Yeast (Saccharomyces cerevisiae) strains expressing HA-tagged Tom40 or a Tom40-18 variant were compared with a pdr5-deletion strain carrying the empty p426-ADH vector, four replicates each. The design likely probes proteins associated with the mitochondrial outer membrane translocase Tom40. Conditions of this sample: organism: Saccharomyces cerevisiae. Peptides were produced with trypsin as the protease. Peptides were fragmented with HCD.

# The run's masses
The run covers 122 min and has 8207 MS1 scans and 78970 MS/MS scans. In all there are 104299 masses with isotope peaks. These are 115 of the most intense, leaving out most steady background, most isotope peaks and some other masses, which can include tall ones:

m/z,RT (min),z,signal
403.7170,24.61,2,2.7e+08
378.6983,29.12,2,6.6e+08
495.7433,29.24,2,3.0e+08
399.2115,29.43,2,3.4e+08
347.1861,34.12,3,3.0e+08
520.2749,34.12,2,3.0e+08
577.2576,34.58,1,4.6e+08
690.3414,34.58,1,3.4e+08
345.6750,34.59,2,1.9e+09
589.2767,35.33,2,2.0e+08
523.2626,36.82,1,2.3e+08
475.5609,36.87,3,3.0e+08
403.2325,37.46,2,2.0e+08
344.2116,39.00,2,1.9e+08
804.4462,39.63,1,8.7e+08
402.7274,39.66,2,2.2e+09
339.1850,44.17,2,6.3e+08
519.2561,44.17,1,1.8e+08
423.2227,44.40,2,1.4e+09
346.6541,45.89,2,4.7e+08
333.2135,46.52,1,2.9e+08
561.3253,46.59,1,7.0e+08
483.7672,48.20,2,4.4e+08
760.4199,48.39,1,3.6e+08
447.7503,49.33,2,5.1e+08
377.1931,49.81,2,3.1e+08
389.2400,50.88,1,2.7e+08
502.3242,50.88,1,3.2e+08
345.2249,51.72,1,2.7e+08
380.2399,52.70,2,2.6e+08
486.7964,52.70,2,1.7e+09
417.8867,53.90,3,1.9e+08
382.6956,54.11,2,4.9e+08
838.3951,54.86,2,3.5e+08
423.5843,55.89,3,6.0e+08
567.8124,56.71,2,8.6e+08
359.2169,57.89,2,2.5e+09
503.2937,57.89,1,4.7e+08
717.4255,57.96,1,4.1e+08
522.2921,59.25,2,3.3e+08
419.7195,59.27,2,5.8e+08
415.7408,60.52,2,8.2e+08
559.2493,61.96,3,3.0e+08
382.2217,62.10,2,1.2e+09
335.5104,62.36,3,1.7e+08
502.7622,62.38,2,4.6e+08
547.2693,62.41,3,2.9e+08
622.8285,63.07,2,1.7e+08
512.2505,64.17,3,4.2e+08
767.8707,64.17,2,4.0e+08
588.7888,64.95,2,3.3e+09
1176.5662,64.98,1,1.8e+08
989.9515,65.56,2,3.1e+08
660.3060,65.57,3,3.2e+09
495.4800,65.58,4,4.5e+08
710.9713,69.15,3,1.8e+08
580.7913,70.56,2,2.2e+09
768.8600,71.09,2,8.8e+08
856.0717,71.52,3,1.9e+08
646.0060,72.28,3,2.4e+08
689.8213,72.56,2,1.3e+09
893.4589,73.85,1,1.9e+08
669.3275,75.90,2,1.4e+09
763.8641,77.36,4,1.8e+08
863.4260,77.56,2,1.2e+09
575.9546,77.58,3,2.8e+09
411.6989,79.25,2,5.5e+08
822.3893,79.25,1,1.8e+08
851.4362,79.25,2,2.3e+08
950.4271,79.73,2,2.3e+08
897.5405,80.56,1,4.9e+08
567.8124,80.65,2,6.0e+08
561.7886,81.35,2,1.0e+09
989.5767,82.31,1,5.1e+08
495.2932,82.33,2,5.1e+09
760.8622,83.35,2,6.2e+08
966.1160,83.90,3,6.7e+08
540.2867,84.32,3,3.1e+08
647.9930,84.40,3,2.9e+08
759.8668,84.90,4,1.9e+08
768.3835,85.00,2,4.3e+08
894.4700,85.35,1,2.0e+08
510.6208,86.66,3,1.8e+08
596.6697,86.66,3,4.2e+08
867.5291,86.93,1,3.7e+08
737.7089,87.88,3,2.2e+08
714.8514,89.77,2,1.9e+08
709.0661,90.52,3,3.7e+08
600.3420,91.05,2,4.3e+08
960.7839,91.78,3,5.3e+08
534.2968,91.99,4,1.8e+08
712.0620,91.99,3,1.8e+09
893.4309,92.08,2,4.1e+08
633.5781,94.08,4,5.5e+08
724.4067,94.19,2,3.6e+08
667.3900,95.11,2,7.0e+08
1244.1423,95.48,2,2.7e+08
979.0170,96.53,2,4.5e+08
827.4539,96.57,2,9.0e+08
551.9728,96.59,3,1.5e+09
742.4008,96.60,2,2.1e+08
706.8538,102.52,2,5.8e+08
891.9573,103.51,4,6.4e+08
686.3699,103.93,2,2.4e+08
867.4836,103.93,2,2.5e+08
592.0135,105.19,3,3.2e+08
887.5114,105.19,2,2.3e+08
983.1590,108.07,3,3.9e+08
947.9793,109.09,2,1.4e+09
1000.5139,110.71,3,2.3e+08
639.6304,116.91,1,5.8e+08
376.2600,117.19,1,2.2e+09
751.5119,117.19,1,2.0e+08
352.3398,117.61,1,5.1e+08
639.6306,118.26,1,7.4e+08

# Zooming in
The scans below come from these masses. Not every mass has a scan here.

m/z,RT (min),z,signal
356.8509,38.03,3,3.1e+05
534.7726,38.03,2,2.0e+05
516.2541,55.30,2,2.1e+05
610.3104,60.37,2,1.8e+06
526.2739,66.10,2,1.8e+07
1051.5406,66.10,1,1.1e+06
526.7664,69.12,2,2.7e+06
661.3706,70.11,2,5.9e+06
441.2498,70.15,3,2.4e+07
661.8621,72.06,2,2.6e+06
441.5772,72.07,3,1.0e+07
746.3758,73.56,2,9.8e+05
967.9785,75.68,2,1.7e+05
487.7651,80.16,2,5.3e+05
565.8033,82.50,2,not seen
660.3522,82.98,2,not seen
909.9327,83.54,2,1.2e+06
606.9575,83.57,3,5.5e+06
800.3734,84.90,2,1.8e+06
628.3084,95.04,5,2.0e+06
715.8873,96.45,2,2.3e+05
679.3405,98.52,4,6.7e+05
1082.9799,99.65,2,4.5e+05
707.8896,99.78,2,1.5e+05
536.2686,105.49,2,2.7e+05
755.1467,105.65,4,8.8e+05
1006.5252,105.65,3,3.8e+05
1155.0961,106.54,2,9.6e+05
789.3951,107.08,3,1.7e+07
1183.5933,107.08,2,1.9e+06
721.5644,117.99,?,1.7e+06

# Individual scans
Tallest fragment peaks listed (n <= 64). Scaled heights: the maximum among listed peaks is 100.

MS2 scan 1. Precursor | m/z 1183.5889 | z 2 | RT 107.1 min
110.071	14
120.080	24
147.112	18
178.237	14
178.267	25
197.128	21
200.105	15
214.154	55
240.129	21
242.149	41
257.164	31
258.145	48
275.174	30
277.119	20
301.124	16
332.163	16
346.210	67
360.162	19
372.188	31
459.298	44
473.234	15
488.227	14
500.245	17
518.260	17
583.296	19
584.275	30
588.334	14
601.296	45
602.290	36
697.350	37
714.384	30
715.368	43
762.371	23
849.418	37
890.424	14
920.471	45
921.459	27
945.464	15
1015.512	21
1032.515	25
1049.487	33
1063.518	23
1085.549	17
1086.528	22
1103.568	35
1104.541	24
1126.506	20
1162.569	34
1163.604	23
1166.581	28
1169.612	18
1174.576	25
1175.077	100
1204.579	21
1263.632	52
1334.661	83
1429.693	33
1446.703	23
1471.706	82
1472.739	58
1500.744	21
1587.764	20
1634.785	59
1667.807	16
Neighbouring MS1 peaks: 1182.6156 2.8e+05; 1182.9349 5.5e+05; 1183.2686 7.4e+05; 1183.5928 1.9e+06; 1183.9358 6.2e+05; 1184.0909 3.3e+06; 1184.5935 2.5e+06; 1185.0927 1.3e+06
Fragment matches: 110.07 = H immonium; 120.08 = F immonium; 147.11 = y1; 214.15 = a2; 242.15 = b2; 258.15 = y2-17; 275.17 = y2; 277.12 = FE internal; 346.21 = y3; 372.19 = b3-17; 459.30 = y4; 500.25 = b4-18; 518.26 = b4; 588.33 = y5; 601.30 = b5-18; 602.29 = b5-17; 714.38 = b6-18; 715.37 = b6-17; 762.37 = y6; 849.42 = y7; 1032.52 = b8; 1049.49 = y9; 1085.55 = b9-18; 1086.53 = b9-17; 1103.57 = b9; 1162.57 = y10; 1174.58 = prec-18^2; 1175.08 = prec-17^2; 1204.58 = b10; 1263.63 = y11; 1334.66 = y12; 1429.69 = b12-17; 1446.70 = b12; 1471.71 = y13; 1500.74 = b13-17; 1587.76 = b14-17; 1634.79 = y14
Match: QIFETIYHATLEASC[+71.0371]ELAQK (very likely, 90%)

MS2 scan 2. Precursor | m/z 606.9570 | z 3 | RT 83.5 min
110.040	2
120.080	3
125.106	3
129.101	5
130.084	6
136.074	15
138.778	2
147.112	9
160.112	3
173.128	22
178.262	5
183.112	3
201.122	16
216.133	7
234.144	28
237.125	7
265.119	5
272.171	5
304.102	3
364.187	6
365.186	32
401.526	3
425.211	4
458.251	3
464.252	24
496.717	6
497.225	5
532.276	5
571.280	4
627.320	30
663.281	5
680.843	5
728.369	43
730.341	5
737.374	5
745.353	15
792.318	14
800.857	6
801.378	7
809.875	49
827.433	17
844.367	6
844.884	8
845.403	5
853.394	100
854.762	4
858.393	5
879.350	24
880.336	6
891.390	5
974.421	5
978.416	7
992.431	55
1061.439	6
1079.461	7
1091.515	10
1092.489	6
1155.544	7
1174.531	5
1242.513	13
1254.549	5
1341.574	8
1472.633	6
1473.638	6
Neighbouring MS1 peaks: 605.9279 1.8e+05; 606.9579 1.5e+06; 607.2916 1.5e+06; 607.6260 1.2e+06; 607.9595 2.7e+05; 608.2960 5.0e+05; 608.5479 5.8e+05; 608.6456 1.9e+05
Fragment matches: 120.08 = F immonium; 129.10 = y1-18; 130.08 = y1-17; 136.07 = Y immonium; 147.11 = y1; 173.13 = a2; 183.11 = b2-18; 201.12 = b2; 216.13 = y2-18; 234.14 = y2; 237.13 = TY-28 internal; 265.12 = TY internal; 364.19 = VTY internal; 365.19 = y3; 464.25 = y4; 496.72 = b8^2; 627.32 = y5; 680.84 = y11^2; 728.37 = y6; 730.34 = b6; 745.35 = y12^2; 800.86 = y13-18^2; 809.88 = y13^2; 827.43 = y7; 844.88 = y14-17^2; 853.39 = y14^2; 974.42 = b8-18; 992.43 = b8; 1091.52 = b9; 1174.53 = b10-18
Match: LSEERDFDVTYVMSK (near certain, 99%)

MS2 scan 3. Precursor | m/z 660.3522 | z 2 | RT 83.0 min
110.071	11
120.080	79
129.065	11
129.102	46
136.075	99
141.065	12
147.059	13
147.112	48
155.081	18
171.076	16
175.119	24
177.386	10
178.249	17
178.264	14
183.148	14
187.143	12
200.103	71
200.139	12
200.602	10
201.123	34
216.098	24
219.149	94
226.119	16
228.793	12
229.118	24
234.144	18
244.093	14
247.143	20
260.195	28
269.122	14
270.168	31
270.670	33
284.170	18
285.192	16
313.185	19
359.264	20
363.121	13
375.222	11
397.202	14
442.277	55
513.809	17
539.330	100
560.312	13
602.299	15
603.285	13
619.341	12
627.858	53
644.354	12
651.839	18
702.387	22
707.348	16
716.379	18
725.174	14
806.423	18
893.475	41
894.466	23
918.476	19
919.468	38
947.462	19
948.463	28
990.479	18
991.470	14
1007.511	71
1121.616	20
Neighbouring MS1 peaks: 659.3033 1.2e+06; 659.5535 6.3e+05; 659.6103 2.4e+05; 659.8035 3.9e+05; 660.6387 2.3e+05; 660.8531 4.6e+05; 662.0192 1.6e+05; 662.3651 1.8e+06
Fragment matches: 120.08 = F immonium; 129.07 = b2; 129.10 = y1-18; 147.11 = y1; 200.10 = b3; 260.20 = y2; 285.19 = a4; 313.19 = b4; 359.26 = y3; 651.84 = prec-17^2; 893.48 = y8; 990.48 = y9-17; 1007.51 = y9
Match: AGALNSNDAFVLK (very likely, 95%)

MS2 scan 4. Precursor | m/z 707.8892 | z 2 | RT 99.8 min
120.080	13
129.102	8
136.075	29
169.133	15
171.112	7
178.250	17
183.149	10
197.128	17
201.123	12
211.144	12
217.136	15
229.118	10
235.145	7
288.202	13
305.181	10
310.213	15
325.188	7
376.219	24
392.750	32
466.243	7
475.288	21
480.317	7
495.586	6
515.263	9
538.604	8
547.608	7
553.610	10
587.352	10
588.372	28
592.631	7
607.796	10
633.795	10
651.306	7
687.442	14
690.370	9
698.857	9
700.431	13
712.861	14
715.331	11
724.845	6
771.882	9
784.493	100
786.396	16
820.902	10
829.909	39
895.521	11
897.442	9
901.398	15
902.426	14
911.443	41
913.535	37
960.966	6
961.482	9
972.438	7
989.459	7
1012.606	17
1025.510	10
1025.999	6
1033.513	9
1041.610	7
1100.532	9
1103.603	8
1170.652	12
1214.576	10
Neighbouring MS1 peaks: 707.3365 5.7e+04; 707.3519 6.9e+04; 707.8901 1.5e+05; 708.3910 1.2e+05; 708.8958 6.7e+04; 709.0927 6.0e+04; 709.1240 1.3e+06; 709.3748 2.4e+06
Fragment matches: 217.14 = a2; 288.20 = y2; 587.35 = y5; 700.43 = y6; 715.33 = b6; 1041.61 = y9; 1170.65 = y10
Match: MIENNLLAIDIR (very likely, 90%)

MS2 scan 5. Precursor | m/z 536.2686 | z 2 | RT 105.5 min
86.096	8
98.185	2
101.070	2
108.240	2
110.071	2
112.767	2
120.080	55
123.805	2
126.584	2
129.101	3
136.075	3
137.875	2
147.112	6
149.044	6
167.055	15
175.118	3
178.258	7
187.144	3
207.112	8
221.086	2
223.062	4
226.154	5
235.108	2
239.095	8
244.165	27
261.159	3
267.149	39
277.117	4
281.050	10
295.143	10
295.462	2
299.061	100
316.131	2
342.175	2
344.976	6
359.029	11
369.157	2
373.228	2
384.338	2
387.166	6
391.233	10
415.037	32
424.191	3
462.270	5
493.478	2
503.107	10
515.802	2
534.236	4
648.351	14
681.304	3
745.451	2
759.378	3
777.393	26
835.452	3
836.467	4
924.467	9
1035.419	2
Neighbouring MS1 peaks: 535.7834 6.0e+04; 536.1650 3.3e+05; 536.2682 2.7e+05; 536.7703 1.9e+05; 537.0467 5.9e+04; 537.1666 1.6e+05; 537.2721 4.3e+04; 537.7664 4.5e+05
Fragment matches: 120.08 = F immonium; 129.10 = y1-18; 147.11 = y1; 226.15 = y2-18; 244.17 = y2; 267.15 = a2; 277.12 = FE internal; 295.14 = b2; 316.13 = EW internal; 369.16 = EWA-18 internal; 387.17 = EWA internal; 391.23 = y3; 424.19 = b3; 462.27 = y4; 534.24 = FEWA internal; 648.35 = y5; 681.30 = b5; 759.38 = y6-18; 777.39 = y6; 924.47 = y7
Match: FFEWAFPK (near certain, 99%)

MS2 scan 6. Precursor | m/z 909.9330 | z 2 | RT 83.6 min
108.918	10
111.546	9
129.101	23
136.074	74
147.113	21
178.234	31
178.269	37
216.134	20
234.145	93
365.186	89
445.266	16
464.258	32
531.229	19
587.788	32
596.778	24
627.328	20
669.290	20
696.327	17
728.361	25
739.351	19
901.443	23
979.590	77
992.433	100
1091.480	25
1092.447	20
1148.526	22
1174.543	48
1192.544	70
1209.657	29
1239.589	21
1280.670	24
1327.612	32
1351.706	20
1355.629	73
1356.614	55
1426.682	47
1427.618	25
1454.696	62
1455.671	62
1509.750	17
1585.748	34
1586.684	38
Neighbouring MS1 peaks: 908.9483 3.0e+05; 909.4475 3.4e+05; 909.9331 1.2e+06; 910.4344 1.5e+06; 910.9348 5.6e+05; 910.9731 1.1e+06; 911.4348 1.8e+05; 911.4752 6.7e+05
Same neutral mass as scan 2, at another charge and at about the same time. Shared peaks include that scan's b8, y1, y2, y3, y4, y5 and y6.
Fragment matches: 129.10 = y1-18; 136.07 = Y immonium; 147.11 = y1; 216.13 = y2-18; 234.15 = y2; 365.19 = y3; 464.26 = y4; 596.78 = b10^2; 627.33 = y5; 728.36 = y6; 992.43 = b8; 1091.48 = b9; 1174.54 = b10-18; 1192.54 = b10; 1327.61 = a11; 1355.63 = b11; 1426.68 = a12; 1454.70 = b12; 1585.75 = b13
Match: LSEERDFDVTYVMSK (near certain, 99%)

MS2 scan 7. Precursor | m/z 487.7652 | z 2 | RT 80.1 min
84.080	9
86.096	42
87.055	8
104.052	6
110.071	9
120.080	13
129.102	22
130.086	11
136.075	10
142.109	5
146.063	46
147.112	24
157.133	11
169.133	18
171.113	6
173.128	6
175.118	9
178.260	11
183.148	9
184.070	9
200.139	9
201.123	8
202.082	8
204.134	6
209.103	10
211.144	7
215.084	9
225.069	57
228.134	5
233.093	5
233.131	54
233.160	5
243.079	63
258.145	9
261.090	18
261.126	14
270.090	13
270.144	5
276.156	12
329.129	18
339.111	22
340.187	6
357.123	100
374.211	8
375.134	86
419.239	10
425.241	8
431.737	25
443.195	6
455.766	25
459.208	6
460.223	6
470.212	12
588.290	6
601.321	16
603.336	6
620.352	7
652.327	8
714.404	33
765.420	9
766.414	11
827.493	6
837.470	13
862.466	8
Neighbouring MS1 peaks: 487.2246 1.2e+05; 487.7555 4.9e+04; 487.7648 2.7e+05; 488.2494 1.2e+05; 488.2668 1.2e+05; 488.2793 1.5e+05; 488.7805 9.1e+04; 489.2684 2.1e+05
Fragment matches: 84.08 = K-17 immonium; 86.10 = L/I immonium; 104.05 = M immonium; 129.10 = y1-18; 130.09 = y1-17; 147.11 = y1; 233.13 = a2; 258.15 = y2-18; 261.13 = b2; 276.16 = y2; 340.19 = PLE internal; 374.21 = b3; 425.24 = b4-64; 455.77 = prec-64^2; 601.32 = y5; 714.40 = y6; 827.49 = y7
Match: M[Oxidation]ILDPLEK (near certain, 99%)

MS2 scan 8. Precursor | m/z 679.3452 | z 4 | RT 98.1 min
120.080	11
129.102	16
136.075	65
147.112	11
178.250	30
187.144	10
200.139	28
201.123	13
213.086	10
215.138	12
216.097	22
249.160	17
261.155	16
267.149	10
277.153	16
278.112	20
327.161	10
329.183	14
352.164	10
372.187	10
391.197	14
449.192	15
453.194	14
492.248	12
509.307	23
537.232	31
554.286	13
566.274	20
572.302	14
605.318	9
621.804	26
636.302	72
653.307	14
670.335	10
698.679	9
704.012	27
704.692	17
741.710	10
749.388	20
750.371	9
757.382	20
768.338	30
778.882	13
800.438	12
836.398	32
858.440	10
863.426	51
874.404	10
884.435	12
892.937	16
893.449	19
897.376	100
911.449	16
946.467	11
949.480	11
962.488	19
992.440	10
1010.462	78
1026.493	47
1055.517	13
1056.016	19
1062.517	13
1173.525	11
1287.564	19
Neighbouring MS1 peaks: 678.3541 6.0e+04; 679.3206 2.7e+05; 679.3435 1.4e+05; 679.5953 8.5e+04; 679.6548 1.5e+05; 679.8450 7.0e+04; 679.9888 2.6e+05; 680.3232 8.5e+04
Fragment matches: 136.08 = Y immonium; 216.10 = b2; 329.18 = b3; 391.20 = NLY internal; 492.25 = b4; 621.80 = y11^2; 704.01 = y19^3; 741.71 = y20^3; 778.88 = y14^2; 836.40 = y15^2; 884.44 = y16-17^2; 892.94 = y16^2; 949.48 = y17^2; 1055.52 = y19^2; 1056.02 = y19^2 iso1
Match: TNLYIPDILDNSISAGC[+71.0371]GKDHLQR (very likely, 90%)

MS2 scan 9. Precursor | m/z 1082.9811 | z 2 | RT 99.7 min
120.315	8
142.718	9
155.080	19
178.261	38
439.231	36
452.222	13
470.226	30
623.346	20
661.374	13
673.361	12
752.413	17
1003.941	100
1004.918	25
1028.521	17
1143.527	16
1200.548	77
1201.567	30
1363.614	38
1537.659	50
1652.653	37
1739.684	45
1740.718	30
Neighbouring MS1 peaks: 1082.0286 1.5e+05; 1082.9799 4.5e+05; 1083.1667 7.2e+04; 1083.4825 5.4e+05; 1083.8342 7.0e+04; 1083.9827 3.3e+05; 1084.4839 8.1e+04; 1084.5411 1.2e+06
Fragment matches: 155.08 = PG internal; 439.23 = y3; 470.23 = PGLSD internal; 623.35 = y5; 1003.94 = y17^2; 1143.53 = y9; 1200.55 = y10; 1363.61 = y11; 1537.66 = y12
Match: SAPGLSDC[+71.0371]YGDEFEALYTR (very likely, 90%)

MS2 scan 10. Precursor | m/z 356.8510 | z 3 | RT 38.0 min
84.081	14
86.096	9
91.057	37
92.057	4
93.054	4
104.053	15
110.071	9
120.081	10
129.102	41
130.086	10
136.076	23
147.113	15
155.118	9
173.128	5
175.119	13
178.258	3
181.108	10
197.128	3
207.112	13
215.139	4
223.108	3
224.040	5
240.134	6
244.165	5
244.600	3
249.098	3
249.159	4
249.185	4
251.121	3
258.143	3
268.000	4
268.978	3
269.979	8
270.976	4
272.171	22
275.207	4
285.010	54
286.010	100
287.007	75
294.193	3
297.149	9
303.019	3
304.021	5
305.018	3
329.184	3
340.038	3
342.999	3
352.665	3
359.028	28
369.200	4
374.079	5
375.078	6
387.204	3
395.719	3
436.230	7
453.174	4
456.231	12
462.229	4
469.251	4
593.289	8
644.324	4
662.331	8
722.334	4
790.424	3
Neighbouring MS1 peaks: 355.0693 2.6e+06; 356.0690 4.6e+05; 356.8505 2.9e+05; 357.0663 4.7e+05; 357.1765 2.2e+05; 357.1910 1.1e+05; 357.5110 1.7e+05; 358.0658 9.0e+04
Fragment matches: 84.08 = K-17 immonium; 104.05 = M immonium; 120.08 = F immonium; 129.10 = y1-18; 130.09 = y1-17; 147.11 = y1; 251.12 = a2; 258.14 = y4-18^2; 275.21 = y2; 387.20 = y6-17^2; 395.72 = y6^2; 469.25 = y7^2; 644.32 = y5-18; 662.33 = y5; 790.42 = y6
Match: MFKEEEKK (very likely, 90%)

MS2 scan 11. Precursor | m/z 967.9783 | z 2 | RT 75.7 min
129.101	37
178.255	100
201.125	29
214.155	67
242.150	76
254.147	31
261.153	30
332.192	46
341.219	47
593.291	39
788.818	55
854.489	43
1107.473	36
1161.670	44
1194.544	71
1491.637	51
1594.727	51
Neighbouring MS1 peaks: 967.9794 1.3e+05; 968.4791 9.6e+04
Fragment matches: 129.10 = y1-18; 201.13 = IS internal; 214.16 = a2; 242.15 = b2; 261.15 = y3; 332.19 = y4; 341.22 = b3; 1194.54 = y12; 1594.73 = y16
Match: QLVGETISDANM[Oxidation]NTLAGGK (very likely, 90%)

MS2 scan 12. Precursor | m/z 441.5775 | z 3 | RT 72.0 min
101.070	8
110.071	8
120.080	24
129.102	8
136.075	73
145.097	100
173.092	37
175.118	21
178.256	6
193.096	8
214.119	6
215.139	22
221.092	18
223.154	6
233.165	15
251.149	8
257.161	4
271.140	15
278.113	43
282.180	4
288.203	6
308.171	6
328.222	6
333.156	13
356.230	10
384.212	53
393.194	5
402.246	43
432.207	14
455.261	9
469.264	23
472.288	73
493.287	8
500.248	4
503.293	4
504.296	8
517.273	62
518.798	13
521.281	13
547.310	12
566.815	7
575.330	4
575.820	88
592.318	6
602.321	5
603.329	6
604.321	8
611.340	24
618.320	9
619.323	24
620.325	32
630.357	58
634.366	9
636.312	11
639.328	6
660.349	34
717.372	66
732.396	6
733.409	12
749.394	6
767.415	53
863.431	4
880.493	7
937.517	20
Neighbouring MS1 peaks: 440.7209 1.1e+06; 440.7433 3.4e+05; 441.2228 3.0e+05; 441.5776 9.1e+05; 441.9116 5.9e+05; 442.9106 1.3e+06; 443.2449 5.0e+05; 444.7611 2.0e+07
Fragment matches: 110.07 = H immonium; 145.10 = a2; 173.09 = b2; 175.12 = y1; 214.12 = GGV internal; 223.15 = LH-28 internal; 251.15 = LH internal; 271.14 = GGVG internal; 288.20 = y2; 308.17 = GLH internal; 384.21 = y6^2; 402.25 = y3; 469.26 = y8^2; 500.25 = y4-17; 517.27 = y4; 518.80 = y9^2; 547.31 = y10^2; 575.82 = y11^2; 611.34 = y12^2; 630.36 = y5; 767.42 = y6; 880.49 = y7; 937.52 = y8
Match: TAGGVGLHIN[Deamidated]NIR (near certain, 98%)

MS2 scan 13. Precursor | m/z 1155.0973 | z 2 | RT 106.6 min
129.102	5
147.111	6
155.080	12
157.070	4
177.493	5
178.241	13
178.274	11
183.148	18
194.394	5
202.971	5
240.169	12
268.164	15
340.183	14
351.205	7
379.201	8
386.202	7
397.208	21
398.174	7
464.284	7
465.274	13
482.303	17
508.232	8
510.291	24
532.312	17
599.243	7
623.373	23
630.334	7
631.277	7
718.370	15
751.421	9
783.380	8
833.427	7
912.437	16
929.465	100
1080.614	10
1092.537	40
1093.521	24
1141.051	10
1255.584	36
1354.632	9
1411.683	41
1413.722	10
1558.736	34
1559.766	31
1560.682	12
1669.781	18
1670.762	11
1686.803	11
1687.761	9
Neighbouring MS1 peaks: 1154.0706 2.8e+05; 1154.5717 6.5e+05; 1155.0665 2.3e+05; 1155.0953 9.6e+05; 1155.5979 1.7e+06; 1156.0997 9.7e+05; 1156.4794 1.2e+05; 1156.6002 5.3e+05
Fragment matches: 129.10 = y1-18; 147.11 = y1; 155.08 = b2; 240.17 = a3; 268.16 = b3; 340.18 = PIE internal; 379.20 = b4-18; 386.20 = SNAL internal; 397.21 = b4; 510.29 = b5; 532.31 = y5; 599.24 = PNGESN internal; 623.37 = b6; 718.37 = y7; 751.42 = b7; 912.44 = y9-17; 929.47 = y9; 1092.54 = y10; 1255.58 = y11; 1354.63 = y12; 1411.68 = y13; 1558.74 = y14; 1669.78 = y15-17; 1686.80 = y15
Match: GPIELLQFGVYYPNGESNALK (near certain, 99%)

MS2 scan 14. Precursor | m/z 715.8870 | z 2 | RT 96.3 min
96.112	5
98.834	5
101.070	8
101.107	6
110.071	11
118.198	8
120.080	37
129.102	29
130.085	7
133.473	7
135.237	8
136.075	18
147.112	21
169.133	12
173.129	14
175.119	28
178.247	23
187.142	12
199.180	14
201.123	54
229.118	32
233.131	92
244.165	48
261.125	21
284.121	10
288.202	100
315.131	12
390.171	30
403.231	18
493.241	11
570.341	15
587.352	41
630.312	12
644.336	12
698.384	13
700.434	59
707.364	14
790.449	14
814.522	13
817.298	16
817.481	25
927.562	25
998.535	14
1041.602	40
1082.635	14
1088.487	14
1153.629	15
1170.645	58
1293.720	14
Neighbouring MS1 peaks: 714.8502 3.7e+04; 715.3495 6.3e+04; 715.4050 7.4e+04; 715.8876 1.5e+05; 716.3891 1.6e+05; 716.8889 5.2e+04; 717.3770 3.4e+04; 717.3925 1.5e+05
Compared with scan 4, this peptide measures about 16.00 Da heavier. The peaks in common include that scan's y2, y5, y6, y9 and y10.
Fragment matches: 175.12 = y1; 201.12 = ID-28 internal; 229.12 = ID internal; 233.13 = a2; 261.13 = b2; 288.20 = y2; 390.17 = b3; 403.23 = y3; 587.35 = y5; 700.43 = y6; 927.56 = y8; 1041.60 = y9; 1153.63 = y10-17; 1170.65 = y10
Match: M[Oxidation]IENNLLAIDIR (near certain, 99%)

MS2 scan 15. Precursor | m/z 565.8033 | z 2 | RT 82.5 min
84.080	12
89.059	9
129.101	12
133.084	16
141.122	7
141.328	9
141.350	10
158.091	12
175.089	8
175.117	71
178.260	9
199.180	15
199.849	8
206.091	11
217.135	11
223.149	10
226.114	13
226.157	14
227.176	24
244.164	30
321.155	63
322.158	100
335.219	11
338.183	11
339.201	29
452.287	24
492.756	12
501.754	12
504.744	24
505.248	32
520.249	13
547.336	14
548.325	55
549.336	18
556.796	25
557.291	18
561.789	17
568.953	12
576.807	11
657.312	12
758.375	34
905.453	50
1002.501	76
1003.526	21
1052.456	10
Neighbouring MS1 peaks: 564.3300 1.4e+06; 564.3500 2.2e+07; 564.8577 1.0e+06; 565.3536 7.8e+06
Fragment matches: 84.08 = K-17 immonium; 158.09 = y1-17; 175.12 = y1; 226.16 = b2; 492.76 = y8-18^2; 501.75 = y8^2; 556.80 = prec-18^2; 557.29 = prec-17^2; 758.38 = y6; 905.45 = y7; 1002.50 = y8
Match: KPFTFTSFR (very likely, 95%)

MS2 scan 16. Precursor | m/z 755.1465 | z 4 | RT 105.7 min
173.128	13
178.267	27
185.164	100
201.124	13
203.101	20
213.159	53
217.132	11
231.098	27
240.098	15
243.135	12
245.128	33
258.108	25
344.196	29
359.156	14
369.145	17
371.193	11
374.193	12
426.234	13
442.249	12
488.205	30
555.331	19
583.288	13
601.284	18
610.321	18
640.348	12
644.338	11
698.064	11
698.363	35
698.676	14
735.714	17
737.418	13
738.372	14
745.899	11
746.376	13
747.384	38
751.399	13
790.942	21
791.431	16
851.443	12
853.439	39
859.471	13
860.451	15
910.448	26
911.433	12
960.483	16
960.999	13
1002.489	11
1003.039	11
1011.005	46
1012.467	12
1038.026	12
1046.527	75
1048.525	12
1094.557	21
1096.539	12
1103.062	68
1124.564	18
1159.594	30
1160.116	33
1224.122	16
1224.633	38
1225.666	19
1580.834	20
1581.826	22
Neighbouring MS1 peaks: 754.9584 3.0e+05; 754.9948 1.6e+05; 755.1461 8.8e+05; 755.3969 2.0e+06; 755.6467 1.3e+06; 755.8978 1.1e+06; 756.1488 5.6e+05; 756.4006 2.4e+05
Fragment matches: 173.13 = VT-28 internal; 185.16 = a2; 201.12 = VT internal; 203.10 = TE-28 internal; 213.16 = b2; 217.13 = PF-28 internal; 231.10 = TE internal; 240.10 = EQ-18 internal; 243.14 = EI internal; 245.13 = PF internal; 258.11 = EQ internal; 359.16 = TEQ internal; 371.19 = QEI internal; 374.19 = y6^2; 610.32 = y5; 735.71 = y19^3; 747.38 = y6; 790.94 = y13^2; 859.47 = y14^2; 910.45 = y7; 960.48 = y16^2; 1002.49 = y17-17^2; 1011.01 = y17^2; 1038.03 = y18-17^2; 1046.53 = y18^2; 1094.56 = y19-17^2; 1103.06 = y19^2; 1124.56 = y9; 1159.59 = y20^2; 1224.12 = y21^2; 1224.63 = y21^2 iso1; 1580.83 = y13; 1581.83 = y13 iso1
Match: VLTEQEILATSDHPFIVTLYHSFQTK (near certain, 99%)

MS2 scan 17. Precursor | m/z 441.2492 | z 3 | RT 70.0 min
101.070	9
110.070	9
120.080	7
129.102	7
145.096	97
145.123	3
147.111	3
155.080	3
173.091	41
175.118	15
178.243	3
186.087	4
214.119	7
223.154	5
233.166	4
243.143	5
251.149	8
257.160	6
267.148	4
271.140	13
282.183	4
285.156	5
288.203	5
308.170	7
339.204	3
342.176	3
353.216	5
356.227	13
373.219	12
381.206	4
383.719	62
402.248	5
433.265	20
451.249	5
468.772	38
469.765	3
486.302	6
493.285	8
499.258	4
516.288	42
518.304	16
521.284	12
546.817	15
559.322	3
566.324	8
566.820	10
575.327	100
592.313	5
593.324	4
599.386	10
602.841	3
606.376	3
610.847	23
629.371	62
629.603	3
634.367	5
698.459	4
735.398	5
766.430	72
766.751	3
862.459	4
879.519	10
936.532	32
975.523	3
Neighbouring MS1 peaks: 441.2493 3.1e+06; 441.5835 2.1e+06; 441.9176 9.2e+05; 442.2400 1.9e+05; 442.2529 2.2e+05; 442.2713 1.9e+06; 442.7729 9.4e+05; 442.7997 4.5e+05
Against scan 12, this peptide measures about 0.98 Da lighter. Recurring here: scan 12's b2, y1, y2 and y3. Moved by the same mass, divided by the ion's charge: scan 12's y4 to 516.29, y5 to 629.37, y6 to 766.43, y6^2 to 383.72, y7 to 879.52.
Fragment matches: 110.07 = H immonium; 145.10 = a2; 155.08 = b2-18; 173.09 = b2; 175.12 = y1; 186.09 = AGG internal; 214.12 = GGV internal; 223.15 = LH-28 internal; 251.15 = LH internal; 271.14 = GGVG internal; 285.16 = AGGV internal; 288.20 = y2; 308.17 = GLH internal; 342.18 = INN internal; 383.72 = y6^2; 402.25 = y3; 468.77 = y8^2; 499.26 = y4-17; 516.29 = y4; 518.30 = y9^2; 546.82 = y10^2; 566.82 = y11-17^2; 575.33 = y11^2; 610.85 = y12^2; 629.37 = y5; 766.43 = y6; 879.52 = y7; 936.53 = y8
Match: TAGGVGLHINNIR (near certain, 99%)

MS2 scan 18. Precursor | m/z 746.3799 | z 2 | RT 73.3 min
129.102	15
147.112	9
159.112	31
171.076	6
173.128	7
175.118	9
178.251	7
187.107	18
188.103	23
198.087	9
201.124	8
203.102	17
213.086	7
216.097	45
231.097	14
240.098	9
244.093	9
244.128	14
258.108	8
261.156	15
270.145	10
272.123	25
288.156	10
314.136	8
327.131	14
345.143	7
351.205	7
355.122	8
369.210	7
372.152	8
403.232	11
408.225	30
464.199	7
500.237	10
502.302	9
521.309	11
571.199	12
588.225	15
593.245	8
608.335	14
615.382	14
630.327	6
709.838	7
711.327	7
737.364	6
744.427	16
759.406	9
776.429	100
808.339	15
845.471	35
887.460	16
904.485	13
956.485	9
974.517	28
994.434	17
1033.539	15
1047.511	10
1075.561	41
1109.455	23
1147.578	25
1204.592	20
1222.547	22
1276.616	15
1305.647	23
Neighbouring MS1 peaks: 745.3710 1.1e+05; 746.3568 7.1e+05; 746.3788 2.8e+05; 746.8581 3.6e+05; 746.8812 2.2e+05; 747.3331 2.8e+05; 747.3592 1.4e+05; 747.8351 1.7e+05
Fragment matches: 159.11 = a2; 175.12 = y1; 187.11 = b2; 270.15 = b3-18; 288.16 = b3; 403.23 = y3; 500.24 = b5-18; 502.30 = y4; 615.38 = y5; 737.36 = prec-18^2; 744.43 = y6; 845.47 = y7; 974.52 = y8; 1075.56 = y9; 1204.59 = y10; 1305.65 = y11
Match: SVTETETEIVVER (near certain, 99%)

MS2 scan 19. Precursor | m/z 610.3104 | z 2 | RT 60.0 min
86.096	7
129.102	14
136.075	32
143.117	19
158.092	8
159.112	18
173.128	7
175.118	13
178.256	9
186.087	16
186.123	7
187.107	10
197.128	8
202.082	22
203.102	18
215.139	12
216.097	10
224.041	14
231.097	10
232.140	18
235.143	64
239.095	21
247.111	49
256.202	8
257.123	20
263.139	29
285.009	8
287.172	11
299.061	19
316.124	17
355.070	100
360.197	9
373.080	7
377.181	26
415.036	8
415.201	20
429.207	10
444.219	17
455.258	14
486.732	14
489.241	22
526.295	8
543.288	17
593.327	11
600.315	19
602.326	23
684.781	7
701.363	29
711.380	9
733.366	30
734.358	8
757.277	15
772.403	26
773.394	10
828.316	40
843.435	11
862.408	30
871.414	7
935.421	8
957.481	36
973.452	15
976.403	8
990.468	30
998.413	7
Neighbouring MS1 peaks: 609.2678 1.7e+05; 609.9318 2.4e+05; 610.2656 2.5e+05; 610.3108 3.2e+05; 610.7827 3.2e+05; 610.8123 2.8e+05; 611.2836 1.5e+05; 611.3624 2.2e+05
Fragment matches: 136.08 = Y immonium; 235.14 = a2; 247.11 = y2; 257.12 = NAA internal; 263.14 = b2; 287.17 = TGK internal; 377.18 = b3; 415.20 = y4; 600.32 = y6; 701.36 = y7; 772.40 = y8; 843.44 = y9; 957.48 = y10
Match: YVNAATGKPAPM (near certain, 99%)

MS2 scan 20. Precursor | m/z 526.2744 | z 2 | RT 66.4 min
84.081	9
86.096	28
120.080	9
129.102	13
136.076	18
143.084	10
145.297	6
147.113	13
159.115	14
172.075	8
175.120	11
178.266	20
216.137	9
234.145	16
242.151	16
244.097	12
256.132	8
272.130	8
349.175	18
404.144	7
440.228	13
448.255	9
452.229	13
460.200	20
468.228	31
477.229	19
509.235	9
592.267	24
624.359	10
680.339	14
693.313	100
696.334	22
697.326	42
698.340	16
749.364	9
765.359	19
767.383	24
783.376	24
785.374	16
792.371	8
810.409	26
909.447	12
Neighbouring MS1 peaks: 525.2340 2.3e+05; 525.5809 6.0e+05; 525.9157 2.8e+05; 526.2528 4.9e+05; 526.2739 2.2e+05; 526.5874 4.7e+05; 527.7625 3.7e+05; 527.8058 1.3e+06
Fragment matches: 84.08 = K-17 immonium; 86.10 = L/I immonium; 120.08 = F immonium; 129.10 = y1-18; 143.08 = b2; 147.11 = y1; 242.15 = b3; 349.18 = y3; 404.14 = NSSD internal; 697.33 = y6; 810.41 = y7
Match: AAVIFNSSDK (very likely, 95%)

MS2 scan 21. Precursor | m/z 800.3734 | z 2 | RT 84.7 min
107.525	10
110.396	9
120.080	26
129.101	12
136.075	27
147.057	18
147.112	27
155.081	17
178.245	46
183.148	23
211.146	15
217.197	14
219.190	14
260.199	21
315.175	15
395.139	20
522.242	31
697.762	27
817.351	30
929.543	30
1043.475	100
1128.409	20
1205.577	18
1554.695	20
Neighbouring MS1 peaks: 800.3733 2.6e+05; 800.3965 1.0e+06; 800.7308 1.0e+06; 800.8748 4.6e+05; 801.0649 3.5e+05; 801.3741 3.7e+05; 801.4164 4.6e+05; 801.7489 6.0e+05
Fragment matches: 136.08 = Y immonium; 147.11 = y1; 260.20 = y2; 395.14 = b3; 929.54 = y8; 1128.41 = b9
Match: YGC[+71.0371]EM[+15.9949]ENVDVLLK (very likely, 90%)

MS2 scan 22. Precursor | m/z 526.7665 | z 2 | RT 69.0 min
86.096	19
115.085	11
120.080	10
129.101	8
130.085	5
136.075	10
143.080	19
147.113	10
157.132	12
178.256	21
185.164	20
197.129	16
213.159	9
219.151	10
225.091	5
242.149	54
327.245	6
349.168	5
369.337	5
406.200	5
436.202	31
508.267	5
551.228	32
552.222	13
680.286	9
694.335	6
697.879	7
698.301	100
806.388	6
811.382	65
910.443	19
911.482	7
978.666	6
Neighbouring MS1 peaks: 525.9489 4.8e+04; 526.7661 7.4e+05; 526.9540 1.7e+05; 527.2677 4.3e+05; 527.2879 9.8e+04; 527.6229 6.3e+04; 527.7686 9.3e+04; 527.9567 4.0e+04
Compared with scan 20, the neutral mass is about 0.98 Da heavier. Shared peaks include that scan's b2, b3, y1 and y3. Moved by the same mass: that scan's y6 to 698.30, y7 to 811.38.
Fragment matches: 86.10 = L/I immonium; 115.09 = a2; 120.08 = F immonium; 129.10 = y1-18; 130.09 = y1-17; 143.08 = b2; 147.11 = y1; 185.16 = VI-28 internal; 213.16 = VI internal; 242.15 = b3; 349.17 = y3; 406.20 = y7^2; 436.20 = y4; 551.23 = y5; 680.29 = y6-18; 698.30 = y6; 811.38 = y7; 910.44 = y8
Match: AAVIFN[Deamidated]SSDK (near certain, 99%)

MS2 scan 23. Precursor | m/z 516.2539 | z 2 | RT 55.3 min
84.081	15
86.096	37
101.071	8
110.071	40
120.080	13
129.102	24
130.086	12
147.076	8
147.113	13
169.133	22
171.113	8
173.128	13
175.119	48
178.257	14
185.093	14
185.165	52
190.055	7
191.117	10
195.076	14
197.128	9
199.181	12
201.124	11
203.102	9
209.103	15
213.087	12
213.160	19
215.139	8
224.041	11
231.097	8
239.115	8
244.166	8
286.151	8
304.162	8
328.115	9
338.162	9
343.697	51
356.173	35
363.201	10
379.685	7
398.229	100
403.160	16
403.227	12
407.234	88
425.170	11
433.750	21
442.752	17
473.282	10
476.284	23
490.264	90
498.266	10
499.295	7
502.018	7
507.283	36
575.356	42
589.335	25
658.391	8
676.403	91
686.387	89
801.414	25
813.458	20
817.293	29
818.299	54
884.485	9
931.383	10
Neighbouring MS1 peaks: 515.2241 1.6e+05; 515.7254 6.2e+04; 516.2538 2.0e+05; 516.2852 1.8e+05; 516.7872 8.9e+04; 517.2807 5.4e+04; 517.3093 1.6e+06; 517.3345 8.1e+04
Fragment matches: 175.12 = y1; 203.10 = a2; 213.09 = b2-18; 231.10 = b2; 286.15 = y2-18; 304.16 = y2; 328.12 = b3-18; 343.70 = y6^2; 403.23 = y3; 425.17 = b4-18; 490.26 = y4; 589.34 = y5; 686.39 = y6; 801.41 = y7
Match: ETDPVSVER (near certain, 99%)

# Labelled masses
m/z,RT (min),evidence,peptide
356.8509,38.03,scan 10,MFKEEEKK
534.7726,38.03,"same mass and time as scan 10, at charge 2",MFKEEEKK
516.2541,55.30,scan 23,ETDPVSVER
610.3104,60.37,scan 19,YVNAATGKPAPM
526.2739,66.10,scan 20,AAVIFNSSDK
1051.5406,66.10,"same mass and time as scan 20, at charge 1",AAVIFNSSDK
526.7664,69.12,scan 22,AAVIFN[Deamidated]SSDK
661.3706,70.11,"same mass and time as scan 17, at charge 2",TAGGVGLHINNIR
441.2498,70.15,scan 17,TAGGVGLHINNIR
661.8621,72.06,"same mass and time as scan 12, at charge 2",TAGGVGLHIN[Deamidated]NIR
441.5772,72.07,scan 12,TAGGVGLHIN[Deamidated]NIR
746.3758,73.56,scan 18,SVTETETEIVVER
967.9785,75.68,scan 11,QLVGETISDANM[Oxidation]NTLAGGK
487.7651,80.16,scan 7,M[Oxidation]ILDPLEK
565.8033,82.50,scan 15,KPFTFTSFR
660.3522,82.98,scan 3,AGALNSNDAFVLK
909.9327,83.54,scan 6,LSEERDFDVTYVMSK
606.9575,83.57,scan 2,LSEERDFDVTYVMSK
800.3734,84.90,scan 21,YGC[+71.0371]EM[+15.9949]ENVDVLLK
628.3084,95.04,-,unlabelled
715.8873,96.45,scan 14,M[Oxidation]IENNLLAIDIR
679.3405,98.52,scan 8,TNLYIPDILDNSISAGC[+71.0371]GKDHLQR
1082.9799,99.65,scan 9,SAPGLSDC[+71.0371]YGDEFEALYTR
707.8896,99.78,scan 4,MIENNLLAIDIR
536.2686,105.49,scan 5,FFEWAFPK
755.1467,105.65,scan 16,VLTEQEILATSDHPFIVTLYHSFQTK
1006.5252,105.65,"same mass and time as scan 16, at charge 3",VLTEQEILATSDHPFIVTLYHSFQTK
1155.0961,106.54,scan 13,GPIELLQFGVYYPNGESNALK
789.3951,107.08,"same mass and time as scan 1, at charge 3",QIFETIYHATLEASC[+71.0371]ELAQK
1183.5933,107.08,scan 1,QIFETIYHATLEASC[+71.0371]ELAQK
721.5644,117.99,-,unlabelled